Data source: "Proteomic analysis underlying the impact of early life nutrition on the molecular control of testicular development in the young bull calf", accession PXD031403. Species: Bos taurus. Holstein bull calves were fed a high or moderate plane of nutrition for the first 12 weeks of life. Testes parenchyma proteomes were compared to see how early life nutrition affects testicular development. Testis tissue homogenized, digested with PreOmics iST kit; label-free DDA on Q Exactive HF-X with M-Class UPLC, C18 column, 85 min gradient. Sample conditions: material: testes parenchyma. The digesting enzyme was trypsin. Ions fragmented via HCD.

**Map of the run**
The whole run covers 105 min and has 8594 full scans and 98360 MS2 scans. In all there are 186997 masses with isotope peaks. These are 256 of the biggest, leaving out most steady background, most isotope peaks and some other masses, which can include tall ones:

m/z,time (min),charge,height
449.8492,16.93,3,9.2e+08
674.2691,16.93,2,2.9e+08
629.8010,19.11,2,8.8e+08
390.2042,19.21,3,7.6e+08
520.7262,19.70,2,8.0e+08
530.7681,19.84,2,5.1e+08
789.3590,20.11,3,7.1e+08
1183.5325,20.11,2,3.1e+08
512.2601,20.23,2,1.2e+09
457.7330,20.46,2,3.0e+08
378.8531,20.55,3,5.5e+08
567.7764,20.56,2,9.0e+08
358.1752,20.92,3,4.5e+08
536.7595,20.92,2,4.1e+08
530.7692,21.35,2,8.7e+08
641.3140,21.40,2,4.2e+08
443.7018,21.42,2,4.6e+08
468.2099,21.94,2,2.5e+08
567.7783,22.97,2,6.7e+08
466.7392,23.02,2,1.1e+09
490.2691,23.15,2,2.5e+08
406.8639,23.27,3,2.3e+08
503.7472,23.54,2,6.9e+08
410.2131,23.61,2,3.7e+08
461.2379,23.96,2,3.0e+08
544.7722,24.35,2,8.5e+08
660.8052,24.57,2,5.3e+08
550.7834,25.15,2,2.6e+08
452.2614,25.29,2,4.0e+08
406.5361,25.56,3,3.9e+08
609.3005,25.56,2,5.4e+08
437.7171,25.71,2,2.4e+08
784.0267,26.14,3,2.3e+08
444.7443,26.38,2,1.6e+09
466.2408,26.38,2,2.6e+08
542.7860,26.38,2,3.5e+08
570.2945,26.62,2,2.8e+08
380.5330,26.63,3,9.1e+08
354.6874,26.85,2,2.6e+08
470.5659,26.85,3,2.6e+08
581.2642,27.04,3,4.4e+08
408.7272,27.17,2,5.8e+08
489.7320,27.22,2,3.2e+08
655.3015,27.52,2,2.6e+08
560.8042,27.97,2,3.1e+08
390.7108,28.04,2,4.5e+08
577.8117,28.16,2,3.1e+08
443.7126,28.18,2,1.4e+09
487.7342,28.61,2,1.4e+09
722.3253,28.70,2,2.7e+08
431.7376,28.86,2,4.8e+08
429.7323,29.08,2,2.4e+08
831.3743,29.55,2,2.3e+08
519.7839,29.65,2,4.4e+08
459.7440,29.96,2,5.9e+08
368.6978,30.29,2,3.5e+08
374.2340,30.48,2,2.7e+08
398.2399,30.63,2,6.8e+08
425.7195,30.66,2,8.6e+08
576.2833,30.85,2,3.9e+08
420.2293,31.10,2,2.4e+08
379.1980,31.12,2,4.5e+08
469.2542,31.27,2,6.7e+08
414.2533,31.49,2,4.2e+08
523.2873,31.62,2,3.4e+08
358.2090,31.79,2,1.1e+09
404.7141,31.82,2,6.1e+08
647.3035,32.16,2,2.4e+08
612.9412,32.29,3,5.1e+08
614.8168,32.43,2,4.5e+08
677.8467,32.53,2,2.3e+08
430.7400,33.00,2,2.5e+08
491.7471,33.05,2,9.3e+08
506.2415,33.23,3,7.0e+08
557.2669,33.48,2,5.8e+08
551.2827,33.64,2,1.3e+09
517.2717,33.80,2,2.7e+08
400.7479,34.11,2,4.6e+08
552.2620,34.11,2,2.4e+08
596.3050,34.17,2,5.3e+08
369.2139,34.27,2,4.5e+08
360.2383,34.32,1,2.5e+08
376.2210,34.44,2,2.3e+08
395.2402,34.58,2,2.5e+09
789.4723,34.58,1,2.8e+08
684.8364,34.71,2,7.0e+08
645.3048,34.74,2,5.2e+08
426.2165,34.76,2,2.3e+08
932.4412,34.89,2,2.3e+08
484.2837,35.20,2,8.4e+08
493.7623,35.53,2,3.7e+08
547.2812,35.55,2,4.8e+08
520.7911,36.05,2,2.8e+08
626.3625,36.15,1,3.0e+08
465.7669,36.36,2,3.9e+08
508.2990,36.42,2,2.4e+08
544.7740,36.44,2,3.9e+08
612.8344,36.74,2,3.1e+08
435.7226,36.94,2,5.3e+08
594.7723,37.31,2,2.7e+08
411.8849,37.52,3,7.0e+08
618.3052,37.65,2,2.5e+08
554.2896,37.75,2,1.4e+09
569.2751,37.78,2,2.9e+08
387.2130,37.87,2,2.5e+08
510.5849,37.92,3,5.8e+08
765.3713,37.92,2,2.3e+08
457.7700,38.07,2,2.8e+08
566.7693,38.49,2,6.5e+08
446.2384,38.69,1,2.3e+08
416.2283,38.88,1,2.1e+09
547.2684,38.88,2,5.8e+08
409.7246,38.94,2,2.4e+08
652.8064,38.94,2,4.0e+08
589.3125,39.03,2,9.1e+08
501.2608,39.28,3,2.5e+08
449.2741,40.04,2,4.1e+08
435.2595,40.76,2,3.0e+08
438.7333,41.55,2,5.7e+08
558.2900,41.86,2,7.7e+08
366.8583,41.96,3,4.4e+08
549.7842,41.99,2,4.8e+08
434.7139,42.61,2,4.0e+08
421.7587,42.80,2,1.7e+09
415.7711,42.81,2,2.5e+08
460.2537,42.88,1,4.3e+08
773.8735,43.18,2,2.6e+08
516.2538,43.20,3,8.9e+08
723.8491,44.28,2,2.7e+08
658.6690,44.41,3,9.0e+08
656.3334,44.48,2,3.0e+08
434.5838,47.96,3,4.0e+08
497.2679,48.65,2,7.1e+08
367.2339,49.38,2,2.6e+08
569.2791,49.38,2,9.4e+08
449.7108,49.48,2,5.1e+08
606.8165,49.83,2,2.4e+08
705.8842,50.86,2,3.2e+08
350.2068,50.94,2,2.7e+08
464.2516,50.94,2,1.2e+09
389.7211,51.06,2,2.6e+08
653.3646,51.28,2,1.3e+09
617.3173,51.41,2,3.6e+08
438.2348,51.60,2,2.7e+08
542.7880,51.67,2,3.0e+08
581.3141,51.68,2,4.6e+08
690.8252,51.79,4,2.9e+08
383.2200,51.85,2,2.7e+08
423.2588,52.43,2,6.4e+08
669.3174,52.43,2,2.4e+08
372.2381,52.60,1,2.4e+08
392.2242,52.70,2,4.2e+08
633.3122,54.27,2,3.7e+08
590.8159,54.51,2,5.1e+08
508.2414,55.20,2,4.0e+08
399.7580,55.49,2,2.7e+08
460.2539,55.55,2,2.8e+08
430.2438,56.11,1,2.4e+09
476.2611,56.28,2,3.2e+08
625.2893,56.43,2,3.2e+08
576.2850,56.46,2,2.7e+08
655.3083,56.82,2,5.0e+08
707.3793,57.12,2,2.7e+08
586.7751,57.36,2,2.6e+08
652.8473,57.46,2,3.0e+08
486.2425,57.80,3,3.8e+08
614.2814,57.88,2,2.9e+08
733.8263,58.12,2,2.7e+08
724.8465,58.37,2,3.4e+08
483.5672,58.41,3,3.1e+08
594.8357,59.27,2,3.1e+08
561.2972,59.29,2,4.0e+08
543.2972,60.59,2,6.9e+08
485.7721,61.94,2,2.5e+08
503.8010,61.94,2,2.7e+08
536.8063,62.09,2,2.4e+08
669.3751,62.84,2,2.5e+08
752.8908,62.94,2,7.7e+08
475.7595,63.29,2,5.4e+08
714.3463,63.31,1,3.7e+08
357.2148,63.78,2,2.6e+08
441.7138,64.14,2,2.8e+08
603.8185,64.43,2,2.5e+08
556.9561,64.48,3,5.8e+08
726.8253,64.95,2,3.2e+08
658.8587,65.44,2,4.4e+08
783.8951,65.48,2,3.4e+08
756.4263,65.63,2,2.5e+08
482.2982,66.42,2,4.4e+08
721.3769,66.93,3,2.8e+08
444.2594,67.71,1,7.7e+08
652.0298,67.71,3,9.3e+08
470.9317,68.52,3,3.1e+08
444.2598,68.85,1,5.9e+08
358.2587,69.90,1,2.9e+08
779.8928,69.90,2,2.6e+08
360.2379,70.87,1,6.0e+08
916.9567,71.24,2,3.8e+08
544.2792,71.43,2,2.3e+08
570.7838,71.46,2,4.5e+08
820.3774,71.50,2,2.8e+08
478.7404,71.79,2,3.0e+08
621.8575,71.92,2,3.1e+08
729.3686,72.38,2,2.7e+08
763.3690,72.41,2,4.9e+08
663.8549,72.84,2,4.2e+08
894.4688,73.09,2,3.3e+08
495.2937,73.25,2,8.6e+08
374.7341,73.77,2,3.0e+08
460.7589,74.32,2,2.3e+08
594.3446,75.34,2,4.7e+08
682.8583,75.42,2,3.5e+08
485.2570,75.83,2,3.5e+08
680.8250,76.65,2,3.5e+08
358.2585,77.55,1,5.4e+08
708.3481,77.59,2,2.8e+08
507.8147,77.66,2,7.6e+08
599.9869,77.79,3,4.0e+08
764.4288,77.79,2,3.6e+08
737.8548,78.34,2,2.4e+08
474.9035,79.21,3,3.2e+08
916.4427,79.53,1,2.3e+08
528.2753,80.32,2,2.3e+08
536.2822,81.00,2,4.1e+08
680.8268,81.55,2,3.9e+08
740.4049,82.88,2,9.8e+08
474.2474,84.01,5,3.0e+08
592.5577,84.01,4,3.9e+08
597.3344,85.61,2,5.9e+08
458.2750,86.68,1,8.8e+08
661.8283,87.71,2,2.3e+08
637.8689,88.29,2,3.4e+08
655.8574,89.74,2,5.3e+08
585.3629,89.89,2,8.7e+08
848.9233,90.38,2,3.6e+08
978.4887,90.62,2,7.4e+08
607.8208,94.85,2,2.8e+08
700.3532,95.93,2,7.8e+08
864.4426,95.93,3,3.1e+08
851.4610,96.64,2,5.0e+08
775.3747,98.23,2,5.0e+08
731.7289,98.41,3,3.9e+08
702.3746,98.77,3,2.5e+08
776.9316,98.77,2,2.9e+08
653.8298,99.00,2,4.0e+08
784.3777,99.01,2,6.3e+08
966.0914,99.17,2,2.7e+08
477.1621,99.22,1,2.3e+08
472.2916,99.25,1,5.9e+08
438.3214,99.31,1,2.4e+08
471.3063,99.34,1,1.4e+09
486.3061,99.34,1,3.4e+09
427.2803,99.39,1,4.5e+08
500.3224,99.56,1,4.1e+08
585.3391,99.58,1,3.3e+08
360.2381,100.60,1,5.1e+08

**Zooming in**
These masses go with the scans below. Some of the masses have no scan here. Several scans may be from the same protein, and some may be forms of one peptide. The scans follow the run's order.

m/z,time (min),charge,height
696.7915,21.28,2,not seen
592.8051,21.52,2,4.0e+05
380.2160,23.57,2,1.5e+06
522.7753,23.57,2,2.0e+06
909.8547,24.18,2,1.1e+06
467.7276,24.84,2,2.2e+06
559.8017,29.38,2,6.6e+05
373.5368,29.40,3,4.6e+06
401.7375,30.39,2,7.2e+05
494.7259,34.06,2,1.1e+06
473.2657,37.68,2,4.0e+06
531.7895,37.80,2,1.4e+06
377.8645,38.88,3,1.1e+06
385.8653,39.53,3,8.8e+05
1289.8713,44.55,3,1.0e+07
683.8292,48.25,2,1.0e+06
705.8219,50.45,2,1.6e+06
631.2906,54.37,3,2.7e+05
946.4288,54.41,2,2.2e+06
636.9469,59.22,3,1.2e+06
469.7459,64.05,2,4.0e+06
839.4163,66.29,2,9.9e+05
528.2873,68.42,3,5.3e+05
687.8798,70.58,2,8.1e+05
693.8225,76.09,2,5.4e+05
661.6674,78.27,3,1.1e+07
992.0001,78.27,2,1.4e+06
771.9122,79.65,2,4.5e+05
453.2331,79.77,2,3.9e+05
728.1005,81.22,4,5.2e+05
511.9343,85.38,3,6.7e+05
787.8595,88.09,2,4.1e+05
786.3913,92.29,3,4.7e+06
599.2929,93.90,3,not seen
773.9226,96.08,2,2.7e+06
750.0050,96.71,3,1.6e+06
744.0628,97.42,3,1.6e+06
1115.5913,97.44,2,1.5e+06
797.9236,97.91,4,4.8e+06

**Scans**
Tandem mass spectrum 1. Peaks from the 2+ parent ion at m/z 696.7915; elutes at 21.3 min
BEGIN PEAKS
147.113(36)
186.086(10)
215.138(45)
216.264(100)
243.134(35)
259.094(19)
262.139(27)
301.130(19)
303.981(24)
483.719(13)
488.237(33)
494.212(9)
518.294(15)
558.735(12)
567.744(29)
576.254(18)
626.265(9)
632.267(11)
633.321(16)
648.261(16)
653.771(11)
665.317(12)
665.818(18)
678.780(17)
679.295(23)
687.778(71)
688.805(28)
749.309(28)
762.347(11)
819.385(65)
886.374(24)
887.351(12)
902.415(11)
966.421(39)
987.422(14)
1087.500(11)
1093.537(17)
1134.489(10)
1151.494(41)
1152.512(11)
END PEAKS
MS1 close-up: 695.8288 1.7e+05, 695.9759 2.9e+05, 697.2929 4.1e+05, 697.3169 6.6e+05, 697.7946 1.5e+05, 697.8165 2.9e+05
Interpretation: EEFTHTC[Carbamidomethyl]PEDK (99%)
Explained peaks:
147.113: y1
259.094: b2
262.139: y2
488.237: y4
494.212: y8++
558.735: y9-H2O++
567.744: y9++
626.265: b5-H2O
632.267: y10++
648.261: y5
687.778: precursor-H2O++
749.309: y6
886.374: y7
887.351: b7-H2O
987.422: y8
1134.489: y9
Likely co-fragmented peptide: LEGQM[Oxidation]GEDGNSIK (2+), giving b2 243.134, y5 518.294, y6 633.321, y8 819.385, y9 966.421, y11 1151.494

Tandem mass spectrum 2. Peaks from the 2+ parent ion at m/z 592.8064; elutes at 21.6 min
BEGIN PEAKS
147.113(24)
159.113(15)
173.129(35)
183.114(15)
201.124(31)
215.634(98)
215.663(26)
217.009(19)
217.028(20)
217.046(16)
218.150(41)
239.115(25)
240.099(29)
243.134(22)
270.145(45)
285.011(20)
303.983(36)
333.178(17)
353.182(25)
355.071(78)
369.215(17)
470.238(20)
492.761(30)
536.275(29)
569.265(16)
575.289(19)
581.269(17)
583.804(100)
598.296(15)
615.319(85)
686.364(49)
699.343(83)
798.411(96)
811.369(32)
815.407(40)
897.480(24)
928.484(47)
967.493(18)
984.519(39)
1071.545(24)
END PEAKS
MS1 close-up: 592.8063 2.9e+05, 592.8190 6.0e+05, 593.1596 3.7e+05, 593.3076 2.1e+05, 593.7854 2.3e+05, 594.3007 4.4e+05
Interpretation: QQLEAPQSQR (90%)
Explained peaks:
239.115: b2-H2O
240.099: b2-NH3
353.182: b3-NH3
583.804: precursor-H2O++
598.296: y5-NH3
615.319: y5
686.364: y6
815.407: y7
928.484: y8

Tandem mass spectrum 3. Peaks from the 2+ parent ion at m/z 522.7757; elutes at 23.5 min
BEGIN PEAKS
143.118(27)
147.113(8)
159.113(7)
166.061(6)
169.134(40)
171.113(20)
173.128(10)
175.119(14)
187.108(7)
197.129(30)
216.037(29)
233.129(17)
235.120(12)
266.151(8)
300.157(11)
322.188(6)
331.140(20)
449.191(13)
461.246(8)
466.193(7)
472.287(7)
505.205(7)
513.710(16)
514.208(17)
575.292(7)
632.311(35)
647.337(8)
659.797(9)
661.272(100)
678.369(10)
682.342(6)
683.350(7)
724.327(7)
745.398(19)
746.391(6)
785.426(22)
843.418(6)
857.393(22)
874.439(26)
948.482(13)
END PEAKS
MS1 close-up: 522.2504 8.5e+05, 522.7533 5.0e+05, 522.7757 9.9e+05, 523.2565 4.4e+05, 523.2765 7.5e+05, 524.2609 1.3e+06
Interpretation: AVELGNGQTR (99%)
Explained peaks:
143.118: a2
171.113: b2
175.119: y1
300.157: b3
461.246: y4
575.292: y5
632.311: y6
745.398: y7
874.439: y8

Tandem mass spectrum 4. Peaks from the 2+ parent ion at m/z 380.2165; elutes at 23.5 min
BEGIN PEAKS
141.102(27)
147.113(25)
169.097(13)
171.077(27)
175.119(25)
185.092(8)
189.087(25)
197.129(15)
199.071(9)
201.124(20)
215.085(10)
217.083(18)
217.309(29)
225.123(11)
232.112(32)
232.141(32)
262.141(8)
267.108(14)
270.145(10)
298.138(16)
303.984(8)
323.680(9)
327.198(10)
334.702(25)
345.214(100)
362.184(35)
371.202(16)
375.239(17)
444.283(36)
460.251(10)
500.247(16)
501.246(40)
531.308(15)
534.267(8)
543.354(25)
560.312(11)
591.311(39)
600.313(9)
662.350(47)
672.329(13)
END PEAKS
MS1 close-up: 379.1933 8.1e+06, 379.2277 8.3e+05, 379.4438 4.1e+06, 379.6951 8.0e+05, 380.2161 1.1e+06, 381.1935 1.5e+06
Interpretation: LSDVPTK (95%)
Explained peaks:
147.113: y1
201.124: b2
298.138: b3-H2O
345.214: y3
444.283: y4

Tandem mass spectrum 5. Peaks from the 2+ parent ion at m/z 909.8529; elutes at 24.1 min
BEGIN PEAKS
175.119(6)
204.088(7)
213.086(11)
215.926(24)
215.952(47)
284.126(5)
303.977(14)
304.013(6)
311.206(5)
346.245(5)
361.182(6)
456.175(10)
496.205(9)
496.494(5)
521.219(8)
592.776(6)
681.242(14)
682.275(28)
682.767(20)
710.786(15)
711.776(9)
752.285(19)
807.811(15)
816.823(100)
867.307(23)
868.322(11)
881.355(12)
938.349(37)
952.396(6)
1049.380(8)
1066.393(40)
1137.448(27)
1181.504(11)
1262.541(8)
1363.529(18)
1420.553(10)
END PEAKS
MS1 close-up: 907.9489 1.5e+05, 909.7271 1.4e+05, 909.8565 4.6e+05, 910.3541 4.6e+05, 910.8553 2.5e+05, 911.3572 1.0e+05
Interpretation: ADPDGPEAQADAC[Carbamidomethyl]C[Carbamidomethyl]GER (99%)
Explained peaks:
175.119: y1
213.086: internal DP
284.126: b3
361.182: y3
456.175: b5
496.205: internal PDGPE
521.219: y4
681.242: y5
682.275: b7
710.786: y13++
752.285: y6
807.811: y15-H2O++
816.823: y15++
867.307: y7
881.355: b9
938.349: y8
952.396: b10
1049.380: y9-NH3
1066.393: y9
1137.448: y10
1363.529: y12
1420.553: y13

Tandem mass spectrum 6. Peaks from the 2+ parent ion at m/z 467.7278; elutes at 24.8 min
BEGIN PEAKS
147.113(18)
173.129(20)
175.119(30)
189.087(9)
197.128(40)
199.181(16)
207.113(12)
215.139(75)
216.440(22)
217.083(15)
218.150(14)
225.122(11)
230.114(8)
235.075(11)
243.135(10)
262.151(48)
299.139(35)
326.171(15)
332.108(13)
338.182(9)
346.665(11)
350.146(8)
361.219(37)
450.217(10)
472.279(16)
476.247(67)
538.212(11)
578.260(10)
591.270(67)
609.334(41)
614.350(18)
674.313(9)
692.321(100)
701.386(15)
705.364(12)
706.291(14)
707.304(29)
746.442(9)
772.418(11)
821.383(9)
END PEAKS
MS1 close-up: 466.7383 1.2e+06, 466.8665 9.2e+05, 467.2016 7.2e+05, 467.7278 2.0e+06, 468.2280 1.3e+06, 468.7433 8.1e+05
Interpretation: ELTDDVSR (99%)
Explained peaks:
175.119: y1
189.087: internal TD-CO
215.139: a2
217.083: internal TD
225.122: b2-H2O
230.114: y4-NH3++
243.135: b2
262.151: y2
326.171: b3-H2O
332.108: internal TDD
346.665: y6++
361.219: y3
476.247: y4
591.270: y5
674.313: y6-H2O
692.321: y6

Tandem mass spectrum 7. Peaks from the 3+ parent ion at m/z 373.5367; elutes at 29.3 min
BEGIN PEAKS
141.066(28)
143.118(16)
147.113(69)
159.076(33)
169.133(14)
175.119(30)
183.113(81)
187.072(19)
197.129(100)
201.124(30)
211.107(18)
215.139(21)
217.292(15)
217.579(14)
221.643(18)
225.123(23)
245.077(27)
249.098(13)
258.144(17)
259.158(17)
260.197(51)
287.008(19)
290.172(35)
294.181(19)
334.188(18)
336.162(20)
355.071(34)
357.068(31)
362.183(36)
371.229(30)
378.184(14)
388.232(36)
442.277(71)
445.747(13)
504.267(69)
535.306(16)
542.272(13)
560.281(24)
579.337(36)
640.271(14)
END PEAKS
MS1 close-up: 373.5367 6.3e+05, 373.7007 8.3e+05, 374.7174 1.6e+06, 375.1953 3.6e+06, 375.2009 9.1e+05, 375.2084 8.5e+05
Interpretation: EVDPVHPAVR (99%)
Explained peaks:
175.119: y1
201.124: a2
211.107: b2-H2O
221.643: y4++
259.158: y7+++
290.172: y5++
334.188: internal PVH
388.232: y7++
442.277: y4
445.747: y8++
579.337: y5

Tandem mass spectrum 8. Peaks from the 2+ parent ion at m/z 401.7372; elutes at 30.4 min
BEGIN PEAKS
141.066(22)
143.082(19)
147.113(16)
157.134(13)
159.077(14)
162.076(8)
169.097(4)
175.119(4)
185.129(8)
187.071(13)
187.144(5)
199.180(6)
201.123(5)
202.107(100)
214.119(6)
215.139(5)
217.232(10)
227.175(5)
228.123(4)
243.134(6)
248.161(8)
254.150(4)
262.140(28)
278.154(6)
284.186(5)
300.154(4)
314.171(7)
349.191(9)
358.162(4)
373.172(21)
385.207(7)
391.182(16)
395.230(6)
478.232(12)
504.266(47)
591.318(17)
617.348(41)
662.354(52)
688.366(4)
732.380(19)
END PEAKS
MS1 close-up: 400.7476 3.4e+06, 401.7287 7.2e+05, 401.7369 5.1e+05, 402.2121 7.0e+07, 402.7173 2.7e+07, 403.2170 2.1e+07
Interpretation: IAAEAVTK (60%) or anything else (40%)
Explained peaks:
147.113: y1
157.134: a2
185.129: b2
201.123: y4-NH3++
248.161: y2
385.207: b4

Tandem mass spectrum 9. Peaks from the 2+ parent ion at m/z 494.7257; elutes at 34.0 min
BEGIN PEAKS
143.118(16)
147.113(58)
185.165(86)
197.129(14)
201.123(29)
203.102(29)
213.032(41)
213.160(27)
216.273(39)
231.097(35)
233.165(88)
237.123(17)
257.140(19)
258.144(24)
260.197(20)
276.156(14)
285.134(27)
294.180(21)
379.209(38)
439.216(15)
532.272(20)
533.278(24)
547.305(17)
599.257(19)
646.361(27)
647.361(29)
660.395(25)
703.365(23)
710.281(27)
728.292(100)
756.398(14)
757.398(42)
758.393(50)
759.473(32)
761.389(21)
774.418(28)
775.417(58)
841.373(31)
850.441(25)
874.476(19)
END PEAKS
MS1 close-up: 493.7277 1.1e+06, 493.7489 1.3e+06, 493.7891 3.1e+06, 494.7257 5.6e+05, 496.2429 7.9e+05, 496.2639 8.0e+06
Interpretation: FIEC[Carbamidomethyl]YEK (99%)
Explained peaks:
147.113: y1
233.165: a2
258.144: y2-H2O
276.156: y2
439.216: y3
599.257: y4
710.281: y5-H2O
728.292: y5
841.373: y6

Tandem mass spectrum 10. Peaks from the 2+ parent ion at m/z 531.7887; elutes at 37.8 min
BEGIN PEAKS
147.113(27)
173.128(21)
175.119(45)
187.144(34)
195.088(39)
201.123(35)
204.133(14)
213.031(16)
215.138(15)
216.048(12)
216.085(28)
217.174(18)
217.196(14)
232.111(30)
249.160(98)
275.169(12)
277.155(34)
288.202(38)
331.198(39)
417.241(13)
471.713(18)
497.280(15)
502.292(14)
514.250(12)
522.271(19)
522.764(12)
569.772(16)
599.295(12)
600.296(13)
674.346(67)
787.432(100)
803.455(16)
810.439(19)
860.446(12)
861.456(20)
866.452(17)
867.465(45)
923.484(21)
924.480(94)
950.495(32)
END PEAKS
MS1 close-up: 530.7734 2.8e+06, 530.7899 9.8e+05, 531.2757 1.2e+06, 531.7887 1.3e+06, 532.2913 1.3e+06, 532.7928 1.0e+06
Interpretation: no confident match

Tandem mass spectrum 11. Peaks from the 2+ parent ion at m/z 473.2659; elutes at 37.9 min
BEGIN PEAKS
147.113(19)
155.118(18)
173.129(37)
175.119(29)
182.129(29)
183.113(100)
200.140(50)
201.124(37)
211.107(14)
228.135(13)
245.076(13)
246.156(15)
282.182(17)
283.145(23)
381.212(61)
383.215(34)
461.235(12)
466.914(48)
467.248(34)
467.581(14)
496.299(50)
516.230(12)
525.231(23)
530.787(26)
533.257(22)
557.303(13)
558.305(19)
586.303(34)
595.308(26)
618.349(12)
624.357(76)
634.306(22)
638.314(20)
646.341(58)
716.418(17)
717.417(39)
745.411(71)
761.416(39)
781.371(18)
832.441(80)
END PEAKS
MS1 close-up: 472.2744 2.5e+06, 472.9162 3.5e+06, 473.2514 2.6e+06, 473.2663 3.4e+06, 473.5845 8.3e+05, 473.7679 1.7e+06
Interpretation: LSVLQEEK (80%) or ISVLQEEK (15%)
Explained peaks, taking the likeliest candidate:
147.113: y1
173.129: a2
183.113: b2-H2O
201.124: b2
282.182: b3-H2O
516.230: y4-NH3
533.257: y4
646.341: y5
745.411: y6
832.441: y7

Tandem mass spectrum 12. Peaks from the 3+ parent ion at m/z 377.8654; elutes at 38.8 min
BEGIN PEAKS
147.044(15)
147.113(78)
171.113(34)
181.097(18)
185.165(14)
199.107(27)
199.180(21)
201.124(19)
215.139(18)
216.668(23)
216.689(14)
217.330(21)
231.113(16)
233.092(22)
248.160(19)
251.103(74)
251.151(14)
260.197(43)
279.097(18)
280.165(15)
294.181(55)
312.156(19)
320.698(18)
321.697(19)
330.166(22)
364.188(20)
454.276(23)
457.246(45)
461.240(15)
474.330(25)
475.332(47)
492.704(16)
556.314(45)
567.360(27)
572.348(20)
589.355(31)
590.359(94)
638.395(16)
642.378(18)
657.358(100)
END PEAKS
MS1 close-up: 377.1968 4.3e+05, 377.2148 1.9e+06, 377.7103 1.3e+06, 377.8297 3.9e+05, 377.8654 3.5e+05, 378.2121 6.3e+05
Interpretation: DYNTALGLHK (98%)
Explained peaks:
147.113: y1
251.103: a2
279.097: b2
454.276: y4
567.360: y5
638.395: y6

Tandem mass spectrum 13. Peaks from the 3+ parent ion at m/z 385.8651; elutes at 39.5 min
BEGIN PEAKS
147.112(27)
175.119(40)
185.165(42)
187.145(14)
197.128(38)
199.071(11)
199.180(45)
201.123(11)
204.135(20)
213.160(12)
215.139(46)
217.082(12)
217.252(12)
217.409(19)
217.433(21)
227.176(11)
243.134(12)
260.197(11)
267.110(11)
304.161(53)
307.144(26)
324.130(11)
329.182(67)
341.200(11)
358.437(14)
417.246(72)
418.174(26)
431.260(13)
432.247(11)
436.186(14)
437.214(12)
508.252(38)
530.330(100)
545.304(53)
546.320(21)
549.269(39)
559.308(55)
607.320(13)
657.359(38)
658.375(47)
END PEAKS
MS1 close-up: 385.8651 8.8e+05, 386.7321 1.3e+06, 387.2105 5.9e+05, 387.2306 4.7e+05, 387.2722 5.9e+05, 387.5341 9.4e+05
Interpretation: EHGIAVLEC[Carbamidomethyl]K (99%)
Explained peaks:
147.112: y1
267.110: b2
304.161: b6++
307.144: y2
324.130: b3
418.174: y3-H2O
436.186: y3
437.214: b4
508.252: b5
549.269: y4
607.320: b6

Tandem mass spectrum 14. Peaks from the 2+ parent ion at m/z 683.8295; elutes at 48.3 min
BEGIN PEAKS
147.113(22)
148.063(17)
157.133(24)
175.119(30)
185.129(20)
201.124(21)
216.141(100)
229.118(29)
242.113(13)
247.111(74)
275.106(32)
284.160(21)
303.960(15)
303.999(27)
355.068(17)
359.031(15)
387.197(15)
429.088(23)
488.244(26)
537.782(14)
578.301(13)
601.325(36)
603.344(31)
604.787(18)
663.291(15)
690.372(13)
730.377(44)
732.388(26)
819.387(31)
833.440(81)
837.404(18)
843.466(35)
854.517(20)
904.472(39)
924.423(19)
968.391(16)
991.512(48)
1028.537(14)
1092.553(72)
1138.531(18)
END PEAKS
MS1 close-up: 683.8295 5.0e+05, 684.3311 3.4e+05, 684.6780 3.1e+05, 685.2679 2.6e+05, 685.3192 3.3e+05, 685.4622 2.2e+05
Interpretation: no reliable match

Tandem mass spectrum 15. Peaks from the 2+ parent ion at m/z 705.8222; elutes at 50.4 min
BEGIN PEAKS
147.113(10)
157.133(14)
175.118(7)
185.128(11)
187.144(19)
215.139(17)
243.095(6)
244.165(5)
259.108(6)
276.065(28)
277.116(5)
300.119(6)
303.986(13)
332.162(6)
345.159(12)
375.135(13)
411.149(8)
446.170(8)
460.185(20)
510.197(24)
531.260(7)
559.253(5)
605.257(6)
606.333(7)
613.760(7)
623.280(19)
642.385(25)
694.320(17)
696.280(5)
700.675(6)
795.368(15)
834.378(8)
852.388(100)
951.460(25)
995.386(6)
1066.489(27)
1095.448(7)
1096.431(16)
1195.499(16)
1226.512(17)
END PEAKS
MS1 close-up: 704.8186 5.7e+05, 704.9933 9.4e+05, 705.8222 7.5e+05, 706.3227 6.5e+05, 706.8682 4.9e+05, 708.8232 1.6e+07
Interpretation: not identified

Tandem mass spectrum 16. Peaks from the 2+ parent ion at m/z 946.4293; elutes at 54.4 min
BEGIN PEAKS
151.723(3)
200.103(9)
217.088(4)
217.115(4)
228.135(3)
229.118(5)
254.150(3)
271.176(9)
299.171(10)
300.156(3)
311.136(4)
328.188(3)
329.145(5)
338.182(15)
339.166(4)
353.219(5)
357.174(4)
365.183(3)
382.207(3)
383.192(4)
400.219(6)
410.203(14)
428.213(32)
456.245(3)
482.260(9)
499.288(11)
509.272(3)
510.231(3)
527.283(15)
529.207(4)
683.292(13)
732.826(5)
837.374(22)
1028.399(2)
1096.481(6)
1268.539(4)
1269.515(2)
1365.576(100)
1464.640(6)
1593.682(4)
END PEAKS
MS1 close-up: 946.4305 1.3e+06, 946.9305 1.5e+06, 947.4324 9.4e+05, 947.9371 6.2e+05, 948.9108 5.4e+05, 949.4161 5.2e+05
Interpretation: AGAVEVPGDC[Carbamidomethyl]VPTEGDYR (99%)
Explained peaks:
200.103: b3
228.135: internal GAV
229.118: internal VE
254.150: internal VPG
271.176: a4
299.171: b4
300.156: internal AVE
328.188: internal VEV
338.182: y2
357.174: internal GAVE
383.192: internal EVPG
400.219: a5
410.203: b5-H2O
428.213: b5
499.288: a6
509.272: b6-H2O
510.231: y4
527.283: b6
529.207: internal PGDC[Carbamidomethyl]V
683.292: y12++
732.826: y13++
837.374: y7
1096.481: y9
1365.576: y12
1464.640: y13
1593.682: y14

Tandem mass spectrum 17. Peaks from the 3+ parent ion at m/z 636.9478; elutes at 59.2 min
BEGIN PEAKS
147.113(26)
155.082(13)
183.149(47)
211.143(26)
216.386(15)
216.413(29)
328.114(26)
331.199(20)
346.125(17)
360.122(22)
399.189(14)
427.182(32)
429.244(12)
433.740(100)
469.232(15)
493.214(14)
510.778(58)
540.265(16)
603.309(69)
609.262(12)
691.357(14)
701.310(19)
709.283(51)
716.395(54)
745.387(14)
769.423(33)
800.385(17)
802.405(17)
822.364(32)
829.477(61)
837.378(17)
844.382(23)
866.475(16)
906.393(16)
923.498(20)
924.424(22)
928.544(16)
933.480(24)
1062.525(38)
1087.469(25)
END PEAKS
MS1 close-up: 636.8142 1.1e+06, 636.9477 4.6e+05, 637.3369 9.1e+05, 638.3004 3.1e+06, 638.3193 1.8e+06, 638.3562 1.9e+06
Interpretation: SRYDSIDSYLSEC[Carbamidomethyl]GEK (90%)
Explained peaks:
147.113: y1
609.262: b5
709.283: y6
822.364: y7
837.378: b7
906.393: b8-H2O
1087.469: b9

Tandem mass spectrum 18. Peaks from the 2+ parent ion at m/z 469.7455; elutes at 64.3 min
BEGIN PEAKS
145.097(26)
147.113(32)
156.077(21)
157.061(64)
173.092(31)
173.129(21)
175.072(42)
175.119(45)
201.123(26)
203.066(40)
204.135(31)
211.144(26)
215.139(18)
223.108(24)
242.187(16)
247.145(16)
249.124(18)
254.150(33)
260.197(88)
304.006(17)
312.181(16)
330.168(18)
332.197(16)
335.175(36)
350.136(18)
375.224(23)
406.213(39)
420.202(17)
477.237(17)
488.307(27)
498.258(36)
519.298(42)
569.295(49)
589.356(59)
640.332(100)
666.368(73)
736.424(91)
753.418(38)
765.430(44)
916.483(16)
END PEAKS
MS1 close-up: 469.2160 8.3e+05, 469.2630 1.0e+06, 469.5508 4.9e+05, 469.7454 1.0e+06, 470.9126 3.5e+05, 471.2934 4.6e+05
Interpretation: SDFTIDLK (99%)
Explained peaks:
147.113: y1
175.072: a2
203.066: b2
242.187: y2-H2O
260.197: y2
330.168: internal TID
350.136: b3
375.224: y3
477.237: internal DFTI
488.307: y4
589.356: y5
736.424: y6
Likely co-fragmented peptide: ATVFLAMGK (2+), giving b2 173.092, y2 204.135, y3 335.175, y4 406.213, y5 519.298, y6 666.368, y7 765.430

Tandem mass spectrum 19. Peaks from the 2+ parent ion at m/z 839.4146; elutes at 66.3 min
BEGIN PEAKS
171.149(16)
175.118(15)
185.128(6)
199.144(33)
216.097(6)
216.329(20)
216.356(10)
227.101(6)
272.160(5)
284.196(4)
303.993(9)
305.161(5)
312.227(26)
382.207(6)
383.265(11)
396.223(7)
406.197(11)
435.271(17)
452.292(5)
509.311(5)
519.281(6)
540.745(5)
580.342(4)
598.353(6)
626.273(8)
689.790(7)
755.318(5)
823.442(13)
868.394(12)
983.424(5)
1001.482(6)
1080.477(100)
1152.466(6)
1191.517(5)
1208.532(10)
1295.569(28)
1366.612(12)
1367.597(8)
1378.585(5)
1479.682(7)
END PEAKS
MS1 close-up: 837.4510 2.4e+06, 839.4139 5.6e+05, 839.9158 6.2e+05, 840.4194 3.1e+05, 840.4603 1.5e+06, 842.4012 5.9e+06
Interpretation: VVLASQPDLEC[Carbamidomethyl]GFSR (99%)
Explained peaks:
171.149: a2
175.118: y1
185.128: internal LA
199.144: b2
216.097: internal SQ
272.160: internal LAS
284.196: internal VLA
312.227: b3
383.265: b4
452.292: b5-H2O
540.745: y9++
580.342: b6-H2O
598.353: b6
626.273: y5
755.318: y6
868.394: y7
983.424: y8
1080.477: y9
1191.517: y10-NH3
1208.532: y10
1295.569: y11
1366.612: y12
1479.682: y13

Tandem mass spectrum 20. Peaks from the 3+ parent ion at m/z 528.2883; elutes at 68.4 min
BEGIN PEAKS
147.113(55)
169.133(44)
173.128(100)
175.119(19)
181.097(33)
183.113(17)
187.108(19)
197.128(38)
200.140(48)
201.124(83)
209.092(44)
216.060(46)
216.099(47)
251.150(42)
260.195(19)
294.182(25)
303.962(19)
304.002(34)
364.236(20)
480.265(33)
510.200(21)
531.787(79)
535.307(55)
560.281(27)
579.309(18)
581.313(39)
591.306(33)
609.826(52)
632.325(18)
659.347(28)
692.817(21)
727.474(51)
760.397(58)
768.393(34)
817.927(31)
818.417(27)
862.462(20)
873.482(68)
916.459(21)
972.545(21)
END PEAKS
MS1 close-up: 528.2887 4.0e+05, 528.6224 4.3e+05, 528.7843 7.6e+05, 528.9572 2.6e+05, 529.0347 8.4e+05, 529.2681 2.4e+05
Interpretation: EPISSPVITVEHFK (99%)
Explained peaks:
147.113: y1
209.092: b2-H2O
294.182: y2
535.307: y9++
560.281: y4
659.347: y5
760.397: y6
873.482: y7
972.545: y8

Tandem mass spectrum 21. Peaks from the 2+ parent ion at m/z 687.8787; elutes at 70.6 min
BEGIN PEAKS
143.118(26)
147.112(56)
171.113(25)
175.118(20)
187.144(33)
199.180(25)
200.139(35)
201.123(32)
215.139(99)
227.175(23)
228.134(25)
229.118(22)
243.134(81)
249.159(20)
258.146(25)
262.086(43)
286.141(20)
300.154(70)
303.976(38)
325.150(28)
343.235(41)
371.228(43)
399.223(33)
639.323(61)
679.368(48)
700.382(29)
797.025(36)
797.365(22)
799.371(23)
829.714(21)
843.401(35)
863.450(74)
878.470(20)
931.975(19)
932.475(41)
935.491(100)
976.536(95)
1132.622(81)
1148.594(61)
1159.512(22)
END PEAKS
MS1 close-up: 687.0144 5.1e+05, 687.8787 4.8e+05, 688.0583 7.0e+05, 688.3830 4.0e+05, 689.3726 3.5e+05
Interpretation: LEGVLYVEEPVK (99%)
Explained peaks:
147.112: y1
201.123: internal VE-CO
215.139: a2
229.118: internal VE
243.134: b2
286.141: internal EGV
300.154: b3
343.235: y3
371.228: a4
399.223: b4
679.368: precursor-NH3++
700.382: y6
863.450: y7
976.536: y8
1132.622: y10

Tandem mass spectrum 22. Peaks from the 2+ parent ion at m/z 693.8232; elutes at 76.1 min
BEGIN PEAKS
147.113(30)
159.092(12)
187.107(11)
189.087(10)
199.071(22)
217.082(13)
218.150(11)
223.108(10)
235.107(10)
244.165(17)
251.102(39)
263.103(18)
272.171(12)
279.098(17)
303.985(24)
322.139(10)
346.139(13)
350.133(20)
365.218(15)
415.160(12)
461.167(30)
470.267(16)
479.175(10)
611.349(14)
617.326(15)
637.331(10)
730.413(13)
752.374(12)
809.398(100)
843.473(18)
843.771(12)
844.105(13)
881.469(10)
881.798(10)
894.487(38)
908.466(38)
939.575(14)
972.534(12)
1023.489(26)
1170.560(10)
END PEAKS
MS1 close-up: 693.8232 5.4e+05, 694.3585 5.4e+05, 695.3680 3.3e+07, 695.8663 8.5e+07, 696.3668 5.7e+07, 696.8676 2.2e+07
Interpretation: ESFDVGC[Carbamidomethyl]NLFAK (99%)
Explained peaks:
147.113: y1
189.087: a2
199.071: b2-H2O
217.082: b2
218.150: y2
235.107: internal SF
263.103: internal FD
346.139: b3-H2O
350.133: internal SFD
365.218: y3
461.167: b4-H2O
479.175: b4
752.374: y6
809.398: y7
908.466: y8
1023.489: y9
1170.560: y10

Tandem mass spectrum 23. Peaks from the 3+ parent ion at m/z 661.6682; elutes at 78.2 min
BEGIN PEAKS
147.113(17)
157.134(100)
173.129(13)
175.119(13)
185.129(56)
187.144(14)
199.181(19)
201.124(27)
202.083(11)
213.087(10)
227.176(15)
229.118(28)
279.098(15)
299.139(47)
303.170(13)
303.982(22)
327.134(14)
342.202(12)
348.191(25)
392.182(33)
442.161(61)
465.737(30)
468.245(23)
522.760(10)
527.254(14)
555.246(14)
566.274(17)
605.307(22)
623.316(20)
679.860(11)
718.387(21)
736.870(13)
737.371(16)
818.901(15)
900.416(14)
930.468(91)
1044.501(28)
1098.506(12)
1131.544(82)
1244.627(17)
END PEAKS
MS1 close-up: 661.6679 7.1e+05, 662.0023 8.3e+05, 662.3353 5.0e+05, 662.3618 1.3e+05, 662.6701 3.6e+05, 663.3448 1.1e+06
Interpretation: ALYYDLISNPDIHGTYK (99%)
Explained peaks:
147.113: y1
157.134: a2
173.129: internal IS-CO
185.129: b2
199.181: internal LI-CO
201.124: internal IS
202.083: internal SN
213.087: internal PD
227.176: internal LI
229.118: internal DL
279.098: internal YD
299.139: internal YY-CO
327.134: internal YY
342.202: internal DLI
348.191: b3
392.182: internal YDL
442.161: internal YYD
465.737: y8++
468.245: y4
522.760: y9++
555.246: internal LYYD
566.274: y10++
605.307: y5
718.387: y6
736.870: y13++
737.371: y13++ M+1
930.468: y8
1044.501: y9
1131.544: y10
1244.627: y11

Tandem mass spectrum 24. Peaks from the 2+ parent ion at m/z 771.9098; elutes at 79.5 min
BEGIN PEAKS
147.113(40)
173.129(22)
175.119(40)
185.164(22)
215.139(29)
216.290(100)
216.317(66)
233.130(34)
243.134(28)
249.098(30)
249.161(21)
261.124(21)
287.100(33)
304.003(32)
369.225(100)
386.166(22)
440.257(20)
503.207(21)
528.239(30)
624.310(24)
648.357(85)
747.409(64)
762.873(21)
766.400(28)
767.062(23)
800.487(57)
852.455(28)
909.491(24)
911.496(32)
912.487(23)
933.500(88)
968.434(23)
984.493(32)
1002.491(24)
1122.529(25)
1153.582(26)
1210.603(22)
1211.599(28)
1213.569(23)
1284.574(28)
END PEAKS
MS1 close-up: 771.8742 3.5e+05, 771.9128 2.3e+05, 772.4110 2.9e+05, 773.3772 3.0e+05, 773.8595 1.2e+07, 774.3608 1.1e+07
Interpretation: IEEFLEQTLAPPR (45%) or anything else (55%)
Explained peaks:
175.119: y1
215.139: a2
243.134: b2
369.225: y3
440.257: y4
911.496: y8

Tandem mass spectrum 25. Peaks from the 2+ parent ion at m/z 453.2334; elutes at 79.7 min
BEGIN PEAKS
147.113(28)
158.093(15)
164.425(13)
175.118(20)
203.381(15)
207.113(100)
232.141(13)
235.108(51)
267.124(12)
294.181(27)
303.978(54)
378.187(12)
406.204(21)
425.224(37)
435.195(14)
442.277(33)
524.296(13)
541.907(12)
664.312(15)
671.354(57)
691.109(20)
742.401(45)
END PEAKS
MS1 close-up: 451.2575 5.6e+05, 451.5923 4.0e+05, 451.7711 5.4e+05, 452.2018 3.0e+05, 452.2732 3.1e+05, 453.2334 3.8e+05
Interpretation: YAFVMFK (99%)
Explained peaks:
147.113: y1
207.113: a2
235.108: b2
294.181: y2
378.187: internal FVM
425.224: y3
524.296: y4
671.354: y5
742.401: y6

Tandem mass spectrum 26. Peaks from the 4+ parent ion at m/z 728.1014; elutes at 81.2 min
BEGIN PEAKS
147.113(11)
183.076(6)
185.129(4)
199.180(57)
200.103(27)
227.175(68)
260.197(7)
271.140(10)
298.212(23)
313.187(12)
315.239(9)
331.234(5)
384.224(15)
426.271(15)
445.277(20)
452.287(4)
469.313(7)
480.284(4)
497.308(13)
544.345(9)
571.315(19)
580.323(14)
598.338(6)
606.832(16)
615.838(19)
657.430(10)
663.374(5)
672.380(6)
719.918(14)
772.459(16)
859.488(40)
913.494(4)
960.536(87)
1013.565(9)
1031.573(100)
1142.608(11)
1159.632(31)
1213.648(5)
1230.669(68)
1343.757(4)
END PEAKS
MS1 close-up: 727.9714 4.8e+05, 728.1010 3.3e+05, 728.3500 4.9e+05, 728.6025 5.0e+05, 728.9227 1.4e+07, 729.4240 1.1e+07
Interpretation: GMVPLDPVQESSSFDLPHEPTQSHFK (50%) or FEASKNDLGGC[Carbamidomethyl]NGASSMAVIKDYYALK (15%) or anything else (35%)
Explained peaks, taking the likeliest candidate:
147.113: y1
Likely co-fragmented peptide: ILAQATSDLVNAIK (2+), giving b2 227.175, y2 260.197, b3 298.212, y3 331.234, b4 426.271, y4 445.277, b5 497.308, y5 544.345, y6 657.430, y7 772.459, y8 859.488, b9 913.494, y9 960.536, y10 1031.573, y11 1159.632, y12 1230.669, y13 1343.757

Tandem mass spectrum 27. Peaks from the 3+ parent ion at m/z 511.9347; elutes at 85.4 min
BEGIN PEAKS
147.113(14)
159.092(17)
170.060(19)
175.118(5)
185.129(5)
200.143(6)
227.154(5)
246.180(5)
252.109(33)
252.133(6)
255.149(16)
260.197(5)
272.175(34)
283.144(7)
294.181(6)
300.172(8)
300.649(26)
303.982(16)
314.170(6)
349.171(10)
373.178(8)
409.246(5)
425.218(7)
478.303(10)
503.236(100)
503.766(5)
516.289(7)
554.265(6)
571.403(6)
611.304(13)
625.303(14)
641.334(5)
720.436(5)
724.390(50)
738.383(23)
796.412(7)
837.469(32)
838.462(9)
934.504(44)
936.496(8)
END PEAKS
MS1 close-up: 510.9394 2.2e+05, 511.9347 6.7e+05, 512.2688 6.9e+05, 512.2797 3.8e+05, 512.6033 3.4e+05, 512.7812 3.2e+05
Interpretation: HNPPGPPVLAEMFK (99%)
Explained peaks:
147.113: y1
185.129: internal LA
252.109: b2
252.133: internal PPG
294.181: y2
300.649: b6++
314.170: internal LAE
349.171: b7++
425.218: y3
478.303: internal PPVLA
503.236: b5
516.289: y9++
554.265: y4
625.303: y5
641.334: internal PVLAEM
738.383: y6
796.412: b8
934.504: y8

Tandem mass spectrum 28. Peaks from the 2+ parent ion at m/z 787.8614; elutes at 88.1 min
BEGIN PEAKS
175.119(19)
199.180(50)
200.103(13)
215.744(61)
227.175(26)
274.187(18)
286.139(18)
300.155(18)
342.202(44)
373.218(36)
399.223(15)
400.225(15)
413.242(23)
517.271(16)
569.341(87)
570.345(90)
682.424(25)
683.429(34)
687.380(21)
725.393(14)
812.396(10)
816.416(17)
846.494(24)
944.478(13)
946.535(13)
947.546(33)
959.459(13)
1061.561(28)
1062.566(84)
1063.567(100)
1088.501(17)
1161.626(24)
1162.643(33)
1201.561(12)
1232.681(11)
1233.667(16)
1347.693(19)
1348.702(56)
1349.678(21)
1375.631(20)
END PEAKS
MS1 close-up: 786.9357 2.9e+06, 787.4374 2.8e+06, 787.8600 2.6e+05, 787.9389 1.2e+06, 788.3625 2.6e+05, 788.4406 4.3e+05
Interpretation: AQDTAEFFFEDVR (90%)
Explained peaks:
175.119: y1
200.103: b2
274.187: y2
812.396: y6
959.459: y7
1088.501: y8
1375.631: y11
Likely co-fragmented peptide: LLDAVDTYIPVPTR (2+), giving b2 227.175, b3 342.202, y3 373.218, b4 413.242, y5 569.341, y6 682.424, y8 946.535, y9 1061.561

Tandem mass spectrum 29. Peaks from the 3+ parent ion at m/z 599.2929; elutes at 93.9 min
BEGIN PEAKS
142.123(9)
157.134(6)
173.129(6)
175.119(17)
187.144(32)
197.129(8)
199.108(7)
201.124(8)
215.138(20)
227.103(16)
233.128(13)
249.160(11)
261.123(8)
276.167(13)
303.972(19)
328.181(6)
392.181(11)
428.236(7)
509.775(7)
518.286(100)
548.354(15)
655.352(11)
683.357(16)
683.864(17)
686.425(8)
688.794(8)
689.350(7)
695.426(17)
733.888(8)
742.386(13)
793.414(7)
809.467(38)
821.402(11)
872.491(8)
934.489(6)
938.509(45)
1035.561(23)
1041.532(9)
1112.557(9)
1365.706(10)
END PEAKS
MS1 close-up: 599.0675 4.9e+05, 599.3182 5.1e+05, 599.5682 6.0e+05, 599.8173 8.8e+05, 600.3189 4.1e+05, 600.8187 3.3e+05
Interpretation: unassigned
A peptide near this m/z would explain some peaks: YPENFFLLR (2+), giving y1 175.119, b2 261.123, y4 548.354, y5 695.426, y6 809.467, y7 938.509, y8 1035.561

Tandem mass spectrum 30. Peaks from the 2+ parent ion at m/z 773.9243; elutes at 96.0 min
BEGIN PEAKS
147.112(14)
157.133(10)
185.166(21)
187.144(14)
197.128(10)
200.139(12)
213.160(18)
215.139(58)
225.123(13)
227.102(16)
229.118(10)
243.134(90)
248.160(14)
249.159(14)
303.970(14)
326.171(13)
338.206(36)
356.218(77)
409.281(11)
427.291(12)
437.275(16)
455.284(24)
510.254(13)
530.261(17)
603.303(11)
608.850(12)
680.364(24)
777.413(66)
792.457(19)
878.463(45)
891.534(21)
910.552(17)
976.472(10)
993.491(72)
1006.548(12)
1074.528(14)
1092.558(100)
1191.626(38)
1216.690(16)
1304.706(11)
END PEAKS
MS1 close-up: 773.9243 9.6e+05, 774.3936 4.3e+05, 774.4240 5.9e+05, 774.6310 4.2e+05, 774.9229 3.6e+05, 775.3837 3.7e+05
Interpretation: ELLVVDTPGLFDTK (99%)
Explained peaks:
147.112: y1
185.166: internal LV-CO
213.160: internal LV
215.139: a2
225.123: b2-H2O
243.134: b2
248.160: y2
338.206: b3-H2O
356.218: b3
427.291: a4
437.275: b4-H2O
455.284: b4
510.254: y4
530.261: internal PGLFD
680.364: y6
777.413: y7
878.463: y8
976.472: y9-NH3
993.491: y9
1092.558: y10
1191.626: y11
1304.706: y12

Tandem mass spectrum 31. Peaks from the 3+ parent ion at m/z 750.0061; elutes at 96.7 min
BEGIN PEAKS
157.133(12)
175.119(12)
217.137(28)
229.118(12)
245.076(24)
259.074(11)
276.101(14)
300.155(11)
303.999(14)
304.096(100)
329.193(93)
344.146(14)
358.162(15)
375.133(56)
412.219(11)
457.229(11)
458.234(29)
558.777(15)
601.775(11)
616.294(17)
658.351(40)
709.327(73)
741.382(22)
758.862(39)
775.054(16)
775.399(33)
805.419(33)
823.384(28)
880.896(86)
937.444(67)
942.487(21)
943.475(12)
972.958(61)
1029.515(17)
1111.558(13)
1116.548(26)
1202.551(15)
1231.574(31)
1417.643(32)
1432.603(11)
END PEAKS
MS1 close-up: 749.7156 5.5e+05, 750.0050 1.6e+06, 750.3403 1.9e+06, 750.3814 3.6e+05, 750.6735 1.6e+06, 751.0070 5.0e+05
Interpretation: DGMALDEVWDSSHFSLEPGR (99%)
Explained peaks:
175.119: y1
229.118: internal LD
245.076: internal DE
276.101: a3
300.155: internal ALD
304.096: b3
329.193: y3
344.146: internal DEV
358.162: internal LDE
375.133: b4
457.229: internal LDEV
458.234: y4
558.777: y10++
616.294: y11++
658.351: y6
709.327: y12++
758.862: y13++
805.419: y7
823.384: y14++
880.896: y15++
937.444: y16++
942.487: y8
972.958: y17++
1029.515: y9
1116.548: y10
1231.574: y11
1417.643: y12

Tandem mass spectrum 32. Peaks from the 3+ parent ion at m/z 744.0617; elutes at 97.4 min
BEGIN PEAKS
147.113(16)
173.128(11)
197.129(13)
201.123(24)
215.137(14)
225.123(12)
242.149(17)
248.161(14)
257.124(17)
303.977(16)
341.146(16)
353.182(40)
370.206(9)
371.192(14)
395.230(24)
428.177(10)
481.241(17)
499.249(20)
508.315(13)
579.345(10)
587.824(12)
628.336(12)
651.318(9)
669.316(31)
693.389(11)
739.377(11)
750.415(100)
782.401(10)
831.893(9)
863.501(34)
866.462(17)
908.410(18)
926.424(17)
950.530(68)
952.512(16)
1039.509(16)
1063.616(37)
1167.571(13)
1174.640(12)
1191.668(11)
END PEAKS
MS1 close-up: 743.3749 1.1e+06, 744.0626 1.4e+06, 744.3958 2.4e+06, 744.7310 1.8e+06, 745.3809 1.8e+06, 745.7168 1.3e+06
Interpretation: ELQQPQDSLQLSLGNALFTK (99%)
Explained peaks:
147.113: y1
173.128: internal SL-CO
201.123: internal SL
215.137: a2
225.123: b2-H2O
242.149: internal LQ
248.161: y2
257.124: internal QQ
341.146: internal PQD
353.182: b3-H2O
370.206: internal LQQ
371.192: b3
395.230: y3
428.177: internal PQDS
481.241: b4-H2O
499.249: b4
508.315: y4
579.345: y5
587.824: y11-NH3++
669.316: internal PQDSLQ
693.389: y6
750.415: y7
863.501: y8
866.462: y16++
908.410: b8-H2O
926.424: b8
950.530: y9
1039.509: b9
1063.616: y10
1167.571: b10
1174.640: y11-NH3
1191.668: y11

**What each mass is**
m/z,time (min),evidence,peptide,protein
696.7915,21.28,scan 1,EEFTHTC[Carbamidomethyl]PEDK,CLIC2
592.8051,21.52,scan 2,QQLEAPQSQR,SYNC
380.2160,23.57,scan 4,LSDVPTK,CPSF2
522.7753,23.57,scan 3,AVELGNGQTR,FAH
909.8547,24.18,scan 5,ADPDGPEAQADAC[Carbamidomethyl]C[Carbamidomethyl]GER,NHP2
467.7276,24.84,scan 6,ELTDDVSR,HSCB
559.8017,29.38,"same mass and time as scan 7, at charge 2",EVDPVHPAVR,GRN
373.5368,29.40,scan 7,EVDPVHPAVR,GRN
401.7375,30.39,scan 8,IAAEAVTK (uncertain),"GIMAP7, if the peptide is right"
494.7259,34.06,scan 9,FIEC[Carbamidomethyl]YEK,RBM12B
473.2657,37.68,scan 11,LSVLQEEK (I or L uncertain),KANK2
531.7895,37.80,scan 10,unknown,-
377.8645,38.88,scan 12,DYNTALGLHK,RBM12B
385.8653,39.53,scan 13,EHGIAVLEC[Carbamidomethyl]K,OBSL1
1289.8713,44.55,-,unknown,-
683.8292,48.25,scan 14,unknown,-
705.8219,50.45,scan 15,unknown,-
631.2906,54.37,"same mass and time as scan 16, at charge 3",AGAVEVPGDC[Carbamidomethyl]VPTEGDYR,OBSL1
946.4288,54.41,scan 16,AGAVEVPGDC[Carbamidomethyl]VPTEGDYR,OBSL1
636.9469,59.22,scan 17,SRYDSIDSYLSEC[Carbamidomethyl]GEK,GCLC
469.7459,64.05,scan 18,SDFTIDLK,B3GLCT
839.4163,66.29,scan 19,VVLASQPDLEC[Carbamidomethyl]GFSR,CPSF2
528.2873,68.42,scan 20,EPISSPVITVEHFK,AAK1
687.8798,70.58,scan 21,LEGVLYVEEPVK,SYNC
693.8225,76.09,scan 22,ESFDVGC[Carbamidomethyl]NLFAK,CLIC2
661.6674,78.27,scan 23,ALYYDLISNPDIHGTYK,SERPINF1
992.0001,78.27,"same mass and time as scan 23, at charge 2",ALYYDLISNPDIHGTYK,SERPINF1
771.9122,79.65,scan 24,IEEFLEQTLAPPR (only a guess),"CLIC2, if the peptide is right"
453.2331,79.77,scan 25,YAFVMFK,RBM12B
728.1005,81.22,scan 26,GMVPLDPVQESSSFDLPHEPTQSHFK (only a guess),"ZKSCAN1, if the peptide is right"
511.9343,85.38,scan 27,HNPPGPPVLAEMFK,OBSL1
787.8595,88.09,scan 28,AQDTAEFFFEDVR,ACADL
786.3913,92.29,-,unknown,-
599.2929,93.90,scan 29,unknown,-
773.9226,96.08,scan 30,ELLVVDTPGLFDTK,GIMAP7
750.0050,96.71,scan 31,DGMALDEVWDSSHFSLEPGR,OBSL1
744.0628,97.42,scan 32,ELQQPQDSLQLSLGNALFTK,SERPINA5
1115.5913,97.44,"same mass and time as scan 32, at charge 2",ELQQPQDSLQLSLGNALFTK,SERPINA5
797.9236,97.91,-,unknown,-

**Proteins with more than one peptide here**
- Scans 1 and 22: 2 peptides of Chloride intracellular channel protein 2 (CLIC2, A2VE46). These scans cover residues 108-119 and 223-233 of its 247 residues. Scan 24 may belong here too.
- Scans 2 and 21: 2 peptides of SYNC protein (SYNC, A8E4L9). These scans cover residues 116-127 and 302-311 of its 479 residues.
- Scans 4 and 19: 2 peptides of Cleavage and polyadenylation specificity factor subunit 2 (CPSF2, Q10568). These scans cover residues 325-339 and 515-521 of its 782 residues.
- Scans 9, 12 and 25: 3 peptides of RNA binding motif protein 12B (RBM12B, A0ABI0NWG1). These scans cover residues 326-332, 336-345 and 366-372 of its 984 residues.
- Scans 13, 16, 27 and 31: 4 peptides of Obscurin-like protein 1 (OBSL1, E1BNH9). These scans cover residues 164-183, 354-363, 515-528 and 572-589 of its 1901 residues.